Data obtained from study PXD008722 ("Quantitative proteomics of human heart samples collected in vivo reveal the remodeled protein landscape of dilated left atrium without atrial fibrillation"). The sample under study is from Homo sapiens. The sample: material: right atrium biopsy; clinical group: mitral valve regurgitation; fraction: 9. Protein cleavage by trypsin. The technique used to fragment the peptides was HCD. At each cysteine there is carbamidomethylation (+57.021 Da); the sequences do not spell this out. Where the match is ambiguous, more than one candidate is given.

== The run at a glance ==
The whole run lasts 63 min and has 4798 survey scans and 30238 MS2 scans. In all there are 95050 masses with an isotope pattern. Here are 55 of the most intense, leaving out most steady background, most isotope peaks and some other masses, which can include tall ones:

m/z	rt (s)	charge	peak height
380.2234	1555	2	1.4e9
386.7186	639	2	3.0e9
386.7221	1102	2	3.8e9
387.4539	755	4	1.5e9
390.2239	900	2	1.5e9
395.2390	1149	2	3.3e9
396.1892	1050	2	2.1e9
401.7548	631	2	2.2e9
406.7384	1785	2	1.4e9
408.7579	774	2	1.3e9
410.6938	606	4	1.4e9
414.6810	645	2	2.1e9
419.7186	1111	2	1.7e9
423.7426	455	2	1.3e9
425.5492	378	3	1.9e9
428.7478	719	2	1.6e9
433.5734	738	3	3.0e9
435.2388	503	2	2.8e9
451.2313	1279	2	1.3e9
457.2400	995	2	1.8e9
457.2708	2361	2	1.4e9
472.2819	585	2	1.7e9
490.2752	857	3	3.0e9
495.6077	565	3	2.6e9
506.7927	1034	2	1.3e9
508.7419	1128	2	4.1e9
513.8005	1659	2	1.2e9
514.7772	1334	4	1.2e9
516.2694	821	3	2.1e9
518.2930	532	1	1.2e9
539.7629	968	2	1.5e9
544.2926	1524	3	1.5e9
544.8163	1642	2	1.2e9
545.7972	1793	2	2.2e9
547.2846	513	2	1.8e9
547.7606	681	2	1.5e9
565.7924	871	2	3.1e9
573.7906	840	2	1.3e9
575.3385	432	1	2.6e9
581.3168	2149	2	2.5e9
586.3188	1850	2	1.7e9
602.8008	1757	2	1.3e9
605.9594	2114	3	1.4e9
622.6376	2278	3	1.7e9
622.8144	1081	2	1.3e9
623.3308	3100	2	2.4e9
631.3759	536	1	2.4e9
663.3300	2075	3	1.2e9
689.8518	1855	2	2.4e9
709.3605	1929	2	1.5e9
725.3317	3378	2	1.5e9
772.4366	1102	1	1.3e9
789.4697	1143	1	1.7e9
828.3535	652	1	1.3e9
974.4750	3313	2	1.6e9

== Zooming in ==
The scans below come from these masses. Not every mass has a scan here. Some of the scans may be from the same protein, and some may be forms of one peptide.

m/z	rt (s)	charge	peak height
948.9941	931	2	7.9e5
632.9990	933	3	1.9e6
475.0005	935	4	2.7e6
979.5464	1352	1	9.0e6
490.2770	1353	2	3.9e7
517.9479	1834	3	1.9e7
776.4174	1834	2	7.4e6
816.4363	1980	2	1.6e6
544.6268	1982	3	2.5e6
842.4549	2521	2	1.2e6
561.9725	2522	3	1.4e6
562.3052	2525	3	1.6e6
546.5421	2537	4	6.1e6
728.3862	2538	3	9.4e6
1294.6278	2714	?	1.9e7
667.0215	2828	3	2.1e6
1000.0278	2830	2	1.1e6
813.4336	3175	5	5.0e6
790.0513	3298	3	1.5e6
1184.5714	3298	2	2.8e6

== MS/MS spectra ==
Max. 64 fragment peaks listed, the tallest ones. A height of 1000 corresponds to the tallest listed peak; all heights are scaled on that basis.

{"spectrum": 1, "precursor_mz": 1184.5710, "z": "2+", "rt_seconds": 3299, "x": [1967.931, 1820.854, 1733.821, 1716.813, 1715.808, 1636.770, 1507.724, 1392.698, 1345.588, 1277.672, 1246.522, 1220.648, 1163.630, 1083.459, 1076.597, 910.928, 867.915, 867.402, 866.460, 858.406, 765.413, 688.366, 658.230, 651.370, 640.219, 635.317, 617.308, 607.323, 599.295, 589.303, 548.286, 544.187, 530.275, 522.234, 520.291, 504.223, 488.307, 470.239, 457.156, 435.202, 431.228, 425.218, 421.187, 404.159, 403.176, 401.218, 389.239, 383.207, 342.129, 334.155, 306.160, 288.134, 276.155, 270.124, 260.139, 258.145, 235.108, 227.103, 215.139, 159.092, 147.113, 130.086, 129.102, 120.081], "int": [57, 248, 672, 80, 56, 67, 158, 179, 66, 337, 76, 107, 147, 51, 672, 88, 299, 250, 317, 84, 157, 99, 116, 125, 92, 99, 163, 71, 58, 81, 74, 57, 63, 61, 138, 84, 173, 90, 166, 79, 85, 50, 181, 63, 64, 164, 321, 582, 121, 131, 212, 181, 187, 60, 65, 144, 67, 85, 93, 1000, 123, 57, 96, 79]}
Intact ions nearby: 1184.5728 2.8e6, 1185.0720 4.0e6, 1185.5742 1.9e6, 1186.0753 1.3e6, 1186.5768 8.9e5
Top hit: LTWFSPEDDGGSPITNYVIEK (confidence 99%)
Fragment annotation:
imm(F): 120.081
y1-H2O: 129.102
y1-NH3: 130.086
y1: 147.113
imm(W): 159.092
b2: 215.139
int. PE: 227.103
int. FS: 235.108
y2-H2O: 258.145
int. TW-CO: 260.139
int. TW-H2O: 270.124
y2: 276.155
int. TW: 288.134
int. WF-CO: 306.160
int. WF: 334.155
int. PED: 342.129
b3-H2O: 383.207
y3: 389.239
b3: 401.218
int. WFS-H2O: 403.176
int. WFS: 421.187
int. TWF: 435.202
int. PEDD: 457.156
y4: 488.307
a4: 520.291
int. TWFS: 522.234
b4-H2O: 530.275
b4: 548.286
a5: 607.323
b5-H2O: 617.308
b5: 635.317
y5: 651.370
int. PITNYV: 688.366
y6: 765.413
y16-H2O++: 858.406
y7: 866.460
y17++: 910.928
y9: 1076.597
y10: 1163.630
y11: 1220.648
y12: 1277.672
y13: 1392.698
y14: 1507.724
y15: 1636.770
y16-H2O: 1715.808
y16-H2O 13C: 1716.813
y16: 1733.821
y17: 1820.854
y18: 1967.931

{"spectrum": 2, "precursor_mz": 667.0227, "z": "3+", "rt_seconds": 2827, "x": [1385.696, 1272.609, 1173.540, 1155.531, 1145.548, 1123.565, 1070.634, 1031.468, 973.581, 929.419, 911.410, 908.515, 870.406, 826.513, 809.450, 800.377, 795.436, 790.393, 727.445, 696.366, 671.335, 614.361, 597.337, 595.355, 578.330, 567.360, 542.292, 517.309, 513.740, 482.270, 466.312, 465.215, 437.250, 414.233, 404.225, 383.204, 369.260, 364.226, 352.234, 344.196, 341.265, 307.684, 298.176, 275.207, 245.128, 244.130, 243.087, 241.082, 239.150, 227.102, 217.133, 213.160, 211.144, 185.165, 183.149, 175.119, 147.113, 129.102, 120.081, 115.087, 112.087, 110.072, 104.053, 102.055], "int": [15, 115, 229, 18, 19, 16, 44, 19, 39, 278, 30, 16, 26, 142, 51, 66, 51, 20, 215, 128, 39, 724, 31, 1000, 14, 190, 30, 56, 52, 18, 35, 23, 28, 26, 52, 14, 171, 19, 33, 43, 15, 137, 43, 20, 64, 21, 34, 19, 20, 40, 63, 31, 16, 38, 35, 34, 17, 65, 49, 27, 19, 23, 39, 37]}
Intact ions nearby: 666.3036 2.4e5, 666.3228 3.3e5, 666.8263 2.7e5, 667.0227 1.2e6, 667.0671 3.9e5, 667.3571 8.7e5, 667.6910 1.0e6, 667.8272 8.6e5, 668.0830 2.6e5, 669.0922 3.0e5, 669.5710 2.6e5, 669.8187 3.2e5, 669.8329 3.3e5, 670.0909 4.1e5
Top hit: KGEVQEEEPFVLPLTQR (confidence 99%)
Fragment annotation:
imm(E): 102.055
imm(R-NH3): 112.087
imm(F): 120.081
y1: 175.119
int. LP-CO: 183.149
int. VL-CO: 185.165
int. LP: 211.144
int. VL: 213.160
int. PF-CO: 217.133
int. EP: 227.102
int. PF: 245.128
y5++: 307.684
int. PFV: 344.196
y6++: 364.226
y3: 404.225
b4: 414.233
b8++: 465.215
b9++: 513.740
y4: 517.309
b5: 542.292
y5-NH3: 597.337
y5: 614.361
b6: 671.335
y6: 727.445
b7: 800.377
y7: 826.513
b8-H2O: 911.410
b8: 929.419
y8: 973.581
y9: 1070.634
a10: 1145.548
b10-H2O: 1155.531
b10: 1173.540
b11: 1272.609
b12: 1385.696

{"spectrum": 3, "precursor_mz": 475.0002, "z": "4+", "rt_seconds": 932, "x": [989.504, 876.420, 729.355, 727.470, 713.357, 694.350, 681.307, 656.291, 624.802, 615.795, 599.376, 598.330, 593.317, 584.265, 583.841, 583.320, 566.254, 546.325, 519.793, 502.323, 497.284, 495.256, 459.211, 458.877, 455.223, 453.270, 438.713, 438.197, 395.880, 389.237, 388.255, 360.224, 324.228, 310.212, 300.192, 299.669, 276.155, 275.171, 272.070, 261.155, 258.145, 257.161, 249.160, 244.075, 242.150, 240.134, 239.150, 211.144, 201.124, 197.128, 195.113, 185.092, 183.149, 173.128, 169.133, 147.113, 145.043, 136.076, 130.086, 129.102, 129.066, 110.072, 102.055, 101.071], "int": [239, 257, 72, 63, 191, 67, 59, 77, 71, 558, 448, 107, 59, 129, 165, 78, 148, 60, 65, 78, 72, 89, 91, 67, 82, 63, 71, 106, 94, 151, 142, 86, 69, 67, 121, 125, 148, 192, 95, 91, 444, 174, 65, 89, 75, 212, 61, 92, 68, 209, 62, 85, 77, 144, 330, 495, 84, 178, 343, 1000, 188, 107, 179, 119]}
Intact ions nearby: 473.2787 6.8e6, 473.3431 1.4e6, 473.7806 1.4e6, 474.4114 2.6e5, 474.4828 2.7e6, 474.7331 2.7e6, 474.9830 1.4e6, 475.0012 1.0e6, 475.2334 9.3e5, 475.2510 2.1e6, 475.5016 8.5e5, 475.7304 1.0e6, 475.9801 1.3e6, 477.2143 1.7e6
Top hit: KPDNKEPVLYDTHVNK (confidence 99%)
Fragment annotation:
imm(E): 102.055
imm(H): 110.072
y1-H2O: 129.102
y1-NH3: 130.086
imm(Y): 136.076
y1: 147.113
b5+++: 195.113
y2: 261.155
y5++: 299.669
int. PVL: 310.212
y3: 360.224
y10+++: 395.880
b4-NH3: 438.197
y7++: 438.713
b4: 455.223
y8++: 495.256
y4: 497.284
b5: 583.320
int. PDNKE: 584.265
y10++: 593.317
y5: 598.330
b6-H2O: 694.350
y6: 713.357
y7: 876.420
y8: 989.504

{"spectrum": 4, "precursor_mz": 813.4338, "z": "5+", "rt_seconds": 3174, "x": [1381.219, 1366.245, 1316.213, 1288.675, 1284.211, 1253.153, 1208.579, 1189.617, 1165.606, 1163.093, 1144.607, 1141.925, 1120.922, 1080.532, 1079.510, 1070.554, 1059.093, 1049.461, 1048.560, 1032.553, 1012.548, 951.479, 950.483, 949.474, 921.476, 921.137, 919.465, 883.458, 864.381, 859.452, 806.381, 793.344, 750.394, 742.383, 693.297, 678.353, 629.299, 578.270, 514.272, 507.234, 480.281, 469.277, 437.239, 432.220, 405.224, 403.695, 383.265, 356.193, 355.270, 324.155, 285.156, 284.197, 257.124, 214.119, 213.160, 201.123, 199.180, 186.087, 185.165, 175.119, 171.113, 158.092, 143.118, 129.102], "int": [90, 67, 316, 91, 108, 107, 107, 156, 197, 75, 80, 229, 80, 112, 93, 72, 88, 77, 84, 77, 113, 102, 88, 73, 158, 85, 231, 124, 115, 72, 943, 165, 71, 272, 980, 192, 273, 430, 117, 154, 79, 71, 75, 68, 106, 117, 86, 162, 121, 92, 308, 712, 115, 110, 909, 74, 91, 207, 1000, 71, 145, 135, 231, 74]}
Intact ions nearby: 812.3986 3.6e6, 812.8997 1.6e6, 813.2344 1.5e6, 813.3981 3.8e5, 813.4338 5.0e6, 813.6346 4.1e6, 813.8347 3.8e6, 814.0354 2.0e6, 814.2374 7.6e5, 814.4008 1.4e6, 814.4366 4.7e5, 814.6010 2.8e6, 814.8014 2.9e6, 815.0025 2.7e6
Top hit: VLAVNAAGESDPAHVPEPVLVKDRLEPPELILDANM[Oxidation]AR isolated at M+1 (confidence 90%)
Fragment annotation:
int. AV-CO: 143.118
y1-NH3: 158.092
int. AV: 171.113
y1: 175.119
a2: 185.165
int. NA: 186.087
b2: 213.160
int. VN: 214.119
int. NAA: 257.124
b3: 284.197
int. AVN: 285.156
int. PEP: 324.155
a4: 355.270
int. AVNA: 356.193
b4: 383.265
y7++: 403.695
int. PAHV: 405.224
int. LEPP: 437.239
b5-NH3: 480.281
y4: 507.234
y5-CH4SO: 514.272
y5: 578.270
y6-CH4SO: 629.299
y12++: 678.353
y6: 693.297
y7-CH4SO: 742.383
y7: 806.381
y8: 919.465
y27+++: 1012.548
y9: 1032.553
y18++: 1048.560
y31+++: 1141.925
y32+++: 1165.606
y23-CH4SO++: 1284.211
y23++: 1316.213

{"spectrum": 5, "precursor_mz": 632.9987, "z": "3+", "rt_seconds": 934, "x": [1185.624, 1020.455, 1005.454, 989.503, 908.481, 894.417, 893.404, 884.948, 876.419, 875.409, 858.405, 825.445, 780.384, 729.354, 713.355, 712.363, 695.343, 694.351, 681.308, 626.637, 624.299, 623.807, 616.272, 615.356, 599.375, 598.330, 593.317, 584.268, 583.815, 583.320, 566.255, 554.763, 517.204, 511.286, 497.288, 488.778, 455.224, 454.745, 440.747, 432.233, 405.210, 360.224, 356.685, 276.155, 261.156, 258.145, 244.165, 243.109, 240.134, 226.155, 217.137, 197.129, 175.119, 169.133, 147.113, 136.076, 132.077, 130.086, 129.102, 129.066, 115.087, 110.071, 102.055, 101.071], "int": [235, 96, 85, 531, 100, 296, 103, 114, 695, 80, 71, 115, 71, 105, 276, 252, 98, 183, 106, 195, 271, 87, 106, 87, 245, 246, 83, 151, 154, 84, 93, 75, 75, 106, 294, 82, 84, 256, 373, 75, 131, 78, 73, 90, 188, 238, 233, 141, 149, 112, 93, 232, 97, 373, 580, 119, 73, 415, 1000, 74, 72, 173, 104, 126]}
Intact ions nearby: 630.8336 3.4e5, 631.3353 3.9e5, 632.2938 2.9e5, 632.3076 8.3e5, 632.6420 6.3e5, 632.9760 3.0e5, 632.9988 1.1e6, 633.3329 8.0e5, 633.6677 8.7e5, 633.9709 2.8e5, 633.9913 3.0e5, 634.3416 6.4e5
Same neutral mass as scan 3, in a different charge state and at about the same time. The peaks in common include scan 3's y1, y2, y3, y5, y6, y7, y8 and y10++.
Top hit: KPDNKEPVLYDTHVNK (confidence 99%)
Fragment annotation:
imm(E): 102.055
imm(H): 110.071
y1-H2O: 129.102
y1-NH3: 130.086
imm(Y): 136.076
y1: 147.113
int. PV-CO: 169.133
int. PV: 197.129
b2: 226.155
int. KE-H2O: 240.134
int. KE: 258.145
y2: 261.156
b6++: 356.685
y3: 360.224
b7++: 405.210
b8++: 454.745
b4: 455.224
b9++: 511.286
int. YDTH: 517.204
b5: 583.320
b10-H2O++: 583.815
int. PDNKE: 584.268
y10++: 593.317
y5: 598.330
b6-H2O: 694.351
b6: 712.363
y6: 713.355
y7-H2O: 858.405
y7: 876.419
y15++: 884.948
b8: 908.481
y8: 989.503
y10: 1185.624

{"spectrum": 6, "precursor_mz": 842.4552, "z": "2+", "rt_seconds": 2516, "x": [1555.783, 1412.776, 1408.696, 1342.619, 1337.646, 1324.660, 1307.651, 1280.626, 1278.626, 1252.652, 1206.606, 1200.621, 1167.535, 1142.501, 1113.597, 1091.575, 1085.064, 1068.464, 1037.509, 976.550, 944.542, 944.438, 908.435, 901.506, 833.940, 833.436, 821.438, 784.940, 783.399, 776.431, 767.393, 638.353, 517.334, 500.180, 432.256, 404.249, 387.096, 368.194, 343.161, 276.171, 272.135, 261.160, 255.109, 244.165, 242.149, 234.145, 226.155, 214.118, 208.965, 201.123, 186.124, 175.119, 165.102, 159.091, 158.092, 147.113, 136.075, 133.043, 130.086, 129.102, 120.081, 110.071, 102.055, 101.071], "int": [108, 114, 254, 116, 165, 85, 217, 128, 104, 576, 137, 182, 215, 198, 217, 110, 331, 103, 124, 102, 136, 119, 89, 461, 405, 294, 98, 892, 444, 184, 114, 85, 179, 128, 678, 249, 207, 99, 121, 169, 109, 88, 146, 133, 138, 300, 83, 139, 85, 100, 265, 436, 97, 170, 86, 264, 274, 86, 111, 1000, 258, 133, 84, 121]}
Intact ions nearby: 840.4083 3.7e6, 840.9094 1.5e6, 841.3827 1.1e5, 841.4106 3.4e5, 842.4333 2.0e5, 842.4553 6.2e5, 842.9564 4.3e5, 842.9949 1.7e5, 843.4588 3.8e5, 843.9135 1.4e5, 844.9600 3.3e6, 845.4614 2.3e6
Top hit: DRLVSPDLQLDASVR (confidence 99%)
Fragment annotation:
imm(Q): 101.071
y1-NH3: 158.092
y1: 175.119
b2-NH3: 255.109
b2: 272.135
b3-NH3: 368.194
y4: 432.256
y14-NH3++: 776.431
b7: 783.399
y14++: 784.940
precursor-NH3++: 833.940
y8: 901.506
y10: 1113.597
y11: 1200.621
b11: 1252.652
y13: 1412.776

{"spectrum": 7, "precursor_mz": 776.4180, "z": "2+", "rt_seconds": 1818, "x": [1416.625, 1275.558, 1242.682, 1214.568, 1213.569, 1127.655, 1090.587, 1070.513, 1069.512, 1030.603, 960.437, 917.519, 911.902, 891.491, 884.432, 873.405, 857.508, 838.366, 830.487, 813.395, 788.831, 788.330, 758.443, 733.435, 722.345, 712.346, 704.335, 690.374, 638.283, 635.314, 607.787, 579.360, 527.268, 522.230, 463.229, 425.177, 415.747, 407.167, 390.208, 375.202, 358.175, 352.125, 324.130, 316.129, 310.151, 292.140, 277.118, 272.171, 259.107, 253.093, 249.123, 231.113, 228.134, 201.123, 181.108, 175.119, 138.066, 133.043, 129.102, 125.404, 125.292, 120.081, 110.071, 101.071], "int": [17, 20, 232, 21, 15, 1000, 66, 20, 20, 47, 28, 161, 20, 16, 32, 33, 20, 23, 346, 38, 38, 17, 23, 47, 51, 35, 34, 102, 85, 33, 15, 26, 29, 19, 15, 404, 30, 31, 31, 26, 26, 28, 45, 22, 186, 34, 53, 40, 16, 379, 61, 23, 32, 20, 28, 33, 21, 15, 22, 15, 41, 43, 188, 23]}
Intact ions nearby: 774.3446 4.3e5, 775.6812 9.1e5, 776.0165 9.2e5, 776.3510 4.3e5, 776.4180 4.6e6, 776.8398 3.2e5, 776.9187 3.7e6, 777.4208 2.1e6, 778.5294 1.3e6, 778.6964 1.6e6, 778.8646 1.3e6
Top hit: TAHDPISPPGPPIPR (confidence 99%)
Fragment annotation:
imm(H): 110.071
y1: 175.119
int. IS: 201.123
int. HD: 253.093
y2: 272.171
b3-H2O: 292.140
b3: 310.151
int. AHD: 324.130
b4-H2O: 407.167
y8++: 415.747
b4: 425.177
int. HDPI: 463.229
b5: 522.230
y5: 579.360
b6: 635.314
y13++: 690.374
b7-H2O: 704.335
b7: 722.345
y7: 733.435
y8: 830.487
y9: 917.519
y10: 1030.603
y11: 1127.655
y12: 1242.682

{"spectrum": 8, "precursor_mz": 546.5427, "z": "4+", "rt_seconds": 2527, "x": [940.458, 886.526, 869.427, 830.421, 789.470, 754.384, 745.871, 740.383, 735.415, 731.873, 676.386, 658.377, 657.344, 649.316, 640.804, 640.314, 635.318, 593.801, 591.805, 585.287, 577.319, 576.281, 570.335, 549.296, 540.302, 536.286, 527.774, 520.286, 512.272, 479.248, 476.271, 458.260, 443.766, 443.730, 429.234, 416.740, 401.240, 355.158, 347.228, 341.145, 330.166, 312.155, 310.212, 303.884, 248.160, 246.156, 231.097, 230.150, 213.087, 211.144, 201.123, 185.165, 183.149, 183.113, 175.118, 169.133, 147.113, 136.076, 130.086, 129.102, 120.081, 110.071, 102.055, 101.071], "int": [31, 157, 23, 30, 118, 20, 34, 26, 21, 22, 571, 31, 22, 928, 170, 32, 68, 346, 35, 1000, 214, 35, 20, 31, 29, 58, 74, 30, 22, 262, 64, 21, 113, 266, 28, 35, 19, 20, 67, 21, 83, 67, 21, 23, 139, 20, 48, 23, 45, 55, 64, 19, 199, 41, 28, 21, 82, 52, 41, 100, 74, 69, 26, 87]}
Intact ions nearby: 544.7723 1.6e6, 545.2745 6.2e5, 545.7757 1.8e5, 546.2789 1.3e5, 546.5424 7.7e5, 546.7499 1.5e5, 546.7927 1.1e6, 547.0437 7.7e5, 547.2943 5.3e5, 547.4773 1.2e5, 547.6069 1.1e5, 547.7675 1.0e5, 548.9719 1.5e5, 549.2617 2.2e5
Top hit: DRFRVPDAPDQPIVTEVTK (confidence 99%)
Fragment annotation:
imm(Q): 101.071
imm(E): 102.055
imm(F): 120.081
y1-H2O: 129.102
y1-NH3: 130.086
y1: 147.113
int. VT-H2O: 183.113
int. PI-CO: 183.149
int. VT: 201.123
int. PI: 211.144
int. PD: 213.087
y2-H2O: 230.150
int. TE: 231.097
y2: 248.160
int. PIV: 310.212
int. VPD: 312.155
int. VTE: 330.166
int. PDQ: 341.145
y3: 347.228
int. VTEV: 429.234
b7++: 443.730
y8++: 443.766
y4-H2O: 458.260
y4: 476.271
b8++: 479.248
b9++: 527.774
b14+++: 536.286
int. PIVTE: 540.302
b10-H2O++: 576.281
y5: 577.319
b10++: 585.287
b11-H2O++: 640.314
b11-NH3++: 640.804
b11++: 649.316
b5-NH3: 657.344
y6-H2O: 658.377
y6: 676.386
b13-NH3++: 745.871
b13++: 754.384
y7: 789.470
b7-NH3: 869.427
y8: 886.526
b8-NH3: 940.458

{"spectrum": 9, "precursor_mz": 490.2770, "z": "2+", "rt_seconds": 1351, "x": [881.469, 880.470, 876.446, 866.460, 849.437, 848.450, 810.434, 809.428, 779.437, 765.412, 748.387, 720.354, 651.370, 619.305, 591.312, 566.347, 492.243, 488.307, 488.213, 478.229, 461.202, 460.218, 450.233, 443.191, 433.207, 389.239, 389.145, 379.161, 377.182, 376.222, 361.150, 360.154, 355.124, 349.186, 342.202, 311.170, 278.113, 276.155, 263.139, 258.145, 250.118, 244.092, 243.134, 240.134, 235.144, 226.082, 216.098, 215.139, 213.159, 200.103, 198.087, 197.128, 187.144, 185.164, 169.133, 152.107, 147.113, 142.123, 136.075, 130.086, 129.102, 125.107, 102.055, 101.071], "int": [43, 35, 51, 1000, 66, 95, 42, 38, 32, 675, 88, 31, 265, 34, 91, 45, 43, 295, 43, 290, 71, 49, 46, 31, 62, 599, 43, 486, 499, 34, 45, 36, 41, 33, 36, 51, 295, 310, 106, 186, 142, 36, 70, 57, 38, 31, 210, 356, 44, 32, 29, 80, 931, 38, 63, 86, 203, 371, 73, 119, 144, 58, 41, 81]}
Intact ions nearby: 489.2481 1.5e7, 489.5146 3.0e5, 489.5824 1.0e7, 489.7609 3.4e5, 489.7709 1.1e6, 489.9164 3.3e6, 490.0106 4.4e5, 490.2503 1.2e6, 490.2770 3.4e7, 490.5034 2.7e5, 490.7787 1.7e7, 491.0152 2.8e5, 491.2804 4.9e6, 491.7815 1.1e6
Against scan 1, the neutral mass is about 1388.59 Da lighter. The peaks in common include that scan's b2, y1, y2, y3, y4, y5, y6 and y7.
Top hit: ITNYVIEK (confidence 99%)
Fragment annotation:
imm(E): 102.055
y1-H2O: 129.102
y1-NH3: 130.086
imm(Y): 136.075
y1: 147.113
int. VI-CO: 185.164
a2: 187.144
b2-H2O: 197.128
int. TN-H2O: 198.087
int. VI: 213.159
b2: 215.139
int. TN: 216.098
int. YV-CO: 235.144
int. IE: 243.134
int. NY-CO: 250.118
y2-H2O: 258.145
int. YV: 263.139
y2: 276.155
int. NY: 278.113
b3-H2O: 311.170
int. VIE: 342.202
int. TNY-H2O: 361.150
int. YVI: 376.222
int. NYV: 377.182
int. TNY: 379.161
y3: 389.239
int. TNYV: 478.229
y4: 488.307
b4: 492.243
b5: 591.312
y5: 651.370
y6-NH3: 748.387
y6: 765.412
y7-H2O: 848.450
y7-NH3: 849.437
y7: 866.460

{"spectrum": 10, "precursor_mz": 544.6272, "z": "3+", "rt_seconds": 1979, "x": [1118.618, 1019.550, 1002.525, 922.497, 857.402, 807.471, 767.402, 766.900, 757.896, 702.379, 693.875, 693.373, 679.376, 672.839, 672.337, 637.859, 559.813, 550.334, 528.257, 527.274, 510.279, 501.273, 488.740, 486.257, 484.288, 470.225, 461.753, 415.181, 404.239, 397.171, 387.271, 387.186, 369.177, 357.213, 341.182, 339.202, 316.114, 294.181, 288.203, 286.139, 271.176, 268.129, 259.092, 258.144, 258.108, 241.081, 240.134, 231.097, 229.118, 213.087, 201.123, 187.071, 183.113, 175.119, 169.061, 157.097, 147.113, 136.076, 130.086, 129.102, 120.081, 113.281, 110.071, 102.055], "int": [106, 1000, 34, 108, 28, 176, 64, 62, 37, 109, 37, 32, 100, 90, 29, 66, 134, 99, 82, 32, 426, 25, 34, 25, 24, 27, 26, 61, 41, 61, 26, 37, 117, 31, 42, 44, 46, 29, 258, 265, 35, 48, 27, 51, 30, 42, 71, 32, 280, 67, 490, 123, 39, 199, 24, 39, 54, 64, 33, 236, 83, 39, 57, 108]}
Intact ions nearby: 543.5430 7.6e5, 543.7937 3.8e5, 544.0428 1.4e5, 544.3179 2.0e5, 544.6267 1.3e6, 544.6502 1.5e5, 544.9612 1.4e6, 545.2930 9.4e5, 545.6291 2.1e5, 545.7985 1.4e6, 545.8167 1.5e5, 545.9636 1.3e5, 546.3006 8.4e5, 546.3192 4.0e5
Top hit: VEEGVVPDKEYVLR (confidence 99%)
Fragment annotation:
imm(E): 102.055
int. GV-CO: 129.102
imm(Y): 136.076
int. GV: 157.097
int. EG-H2O: 169.061
y1: 175.119
int. EG: 187.071
a2: 201.123
int. PD: 213.087
b2: 229.118
int. EE-CO: 231.097
int. KE-H2O: 240.134
int. EE-H2O: 241.081
int. KE: 258.144
int. EE: 259.092
int. EGV-H2O: 268.129
y2-NH3: 271.176
int. EGV: 286.139
y2: 288.203
int. EEG: 316.114
int. PDK: 341.182
a4: 387.186
y3: 387.271
b4-H2O: 397.171
y6++: 404.239
b4: 415.181
y7++: 461.753
int. PDKE: 470.225
y8-H2O++: 501.273
y8++: 510.279
y4: 550.334
y9++: 559.813
y11++: 637.859
b12++: 672.839
y5: 679.376
y12-H2O++: 693.373
y12-H2O++ 13C: 693.875
y12++: 702.379
y13-H2O++: 757.896
y13++: 766.900
y13++ 13C: 767.402
y6: 807.471
y7: 922.497
y8-NH3: 1002.525
y8: 1019.550
y9: 1118.618

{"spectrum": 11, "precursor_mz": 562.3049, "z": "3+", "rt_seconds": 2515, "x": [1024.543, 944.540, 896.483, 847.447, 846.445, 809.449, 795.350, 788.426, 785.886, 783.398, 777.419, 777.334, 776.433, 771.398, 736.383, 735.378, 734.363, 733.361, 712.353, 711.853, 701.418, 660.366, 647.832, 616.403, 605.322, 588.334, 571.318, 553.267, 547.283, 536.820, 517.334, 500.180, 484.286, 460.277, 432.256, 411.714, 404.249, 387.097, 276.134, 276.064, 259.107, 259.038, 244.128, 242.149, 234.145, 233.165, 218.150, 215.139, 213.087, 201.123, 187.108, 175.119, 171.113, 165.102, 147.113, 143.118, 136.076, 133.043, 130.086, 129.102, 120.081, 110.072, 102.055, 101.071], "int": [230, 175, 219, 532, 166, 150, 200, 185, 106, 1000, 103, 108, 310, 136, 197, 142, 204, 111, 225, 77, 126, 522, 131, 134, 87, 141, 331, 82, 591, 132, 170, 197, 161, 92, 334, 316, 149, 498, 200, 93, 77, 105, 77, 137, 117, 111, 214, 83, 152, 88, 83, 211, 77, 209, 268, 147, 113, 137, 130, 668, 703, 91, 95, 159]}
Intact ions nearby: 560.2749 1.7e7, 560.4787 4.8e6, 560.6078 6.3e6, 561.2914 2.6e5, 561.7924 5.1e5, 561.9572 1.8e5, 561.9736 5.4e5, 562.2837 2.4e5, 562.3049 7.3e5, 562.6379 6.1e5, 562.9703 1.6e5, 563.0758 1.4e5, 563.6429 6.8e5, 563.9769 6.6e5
Top hit: DRLVSPDLQLDASVR isolated at M+1 (confidence 99%)
Fragment annotation:
imm(Q): 101.071
y1: 175.119
y4: 432.256
b4: 484.286
y5: 547.283
b5: 571.318
y6: 660.366
y7-NH3: 771.398
y14-NH3++: 776.433
b7: 783.398
y7: 788.426
b8: 896.483
b9: 1024.543

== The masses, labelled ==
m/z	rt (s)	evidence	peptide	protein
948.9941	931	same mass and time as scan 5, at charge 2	KPDNKEPVLYDTHVNK	TTN
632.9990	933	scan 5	KPDNKEPVLYDTHVNK	TTN
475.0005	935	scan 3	KPDNKEPVLYDTHVNK	TTN
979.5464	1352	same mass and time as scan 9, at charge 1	ITNYVIEK	TTN
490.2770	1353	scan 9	ITNYVIEK	TTN
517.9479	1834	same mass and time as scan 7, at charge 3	TAHDPISPPGPPIPR	TTN
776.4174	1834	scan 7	TAHDPISPPGPPIPR	TTN
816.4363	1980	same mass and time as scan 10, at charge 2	VEEGVVPDKEYVLR	TTN
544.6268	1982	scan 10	VEEGVVPDKEYVLR	TTN
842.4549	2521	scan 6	DRLVSPDLQLDASVR	TTN
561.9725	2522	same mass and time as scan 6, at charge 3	DRLVSPDLQLDASVR	TTN
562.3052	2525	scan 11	DRLVSPDLQLDASVR isolated at M+1	TTN
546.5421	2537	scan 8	DRFRVPDAPDQPIVTEVTK	TTN
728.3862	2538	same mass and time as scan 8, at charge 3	DRFRVPDAPDQPIVTEVTK	TTN
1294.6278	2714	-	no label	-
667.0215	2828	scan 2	KGEVQEEEPFVLPLTQR	TTN
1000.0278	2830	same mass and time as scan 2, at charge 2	KGEVQEEEPFVLPLTQR	TTN
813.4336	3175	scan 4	VLAVNAAGESDPAHVPEPVLVKDRLEPPELILDANM[Oxidation]AR isolated at M+1	TTN
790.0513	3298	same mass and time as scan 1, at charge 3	LTWFSPEDDGGSPITNYVIEK	TTN
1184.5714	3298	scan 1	LTWFSPEDDGGSPITNYVIEK	TTN

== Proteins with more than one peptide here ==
- Scans 1, 2, 3, 4, 5, 6, 7, 8, 9, 10 and 11: 9 peptides of Titin (TTN, Q8WZ42). These scans cover residues 15273-15286, 15664-15680, 15922-15936, 17084-17099, 17176-17183, 17444-17458, 17562-17582, 17934-17952 and 18116-18153 of its 34350 residues.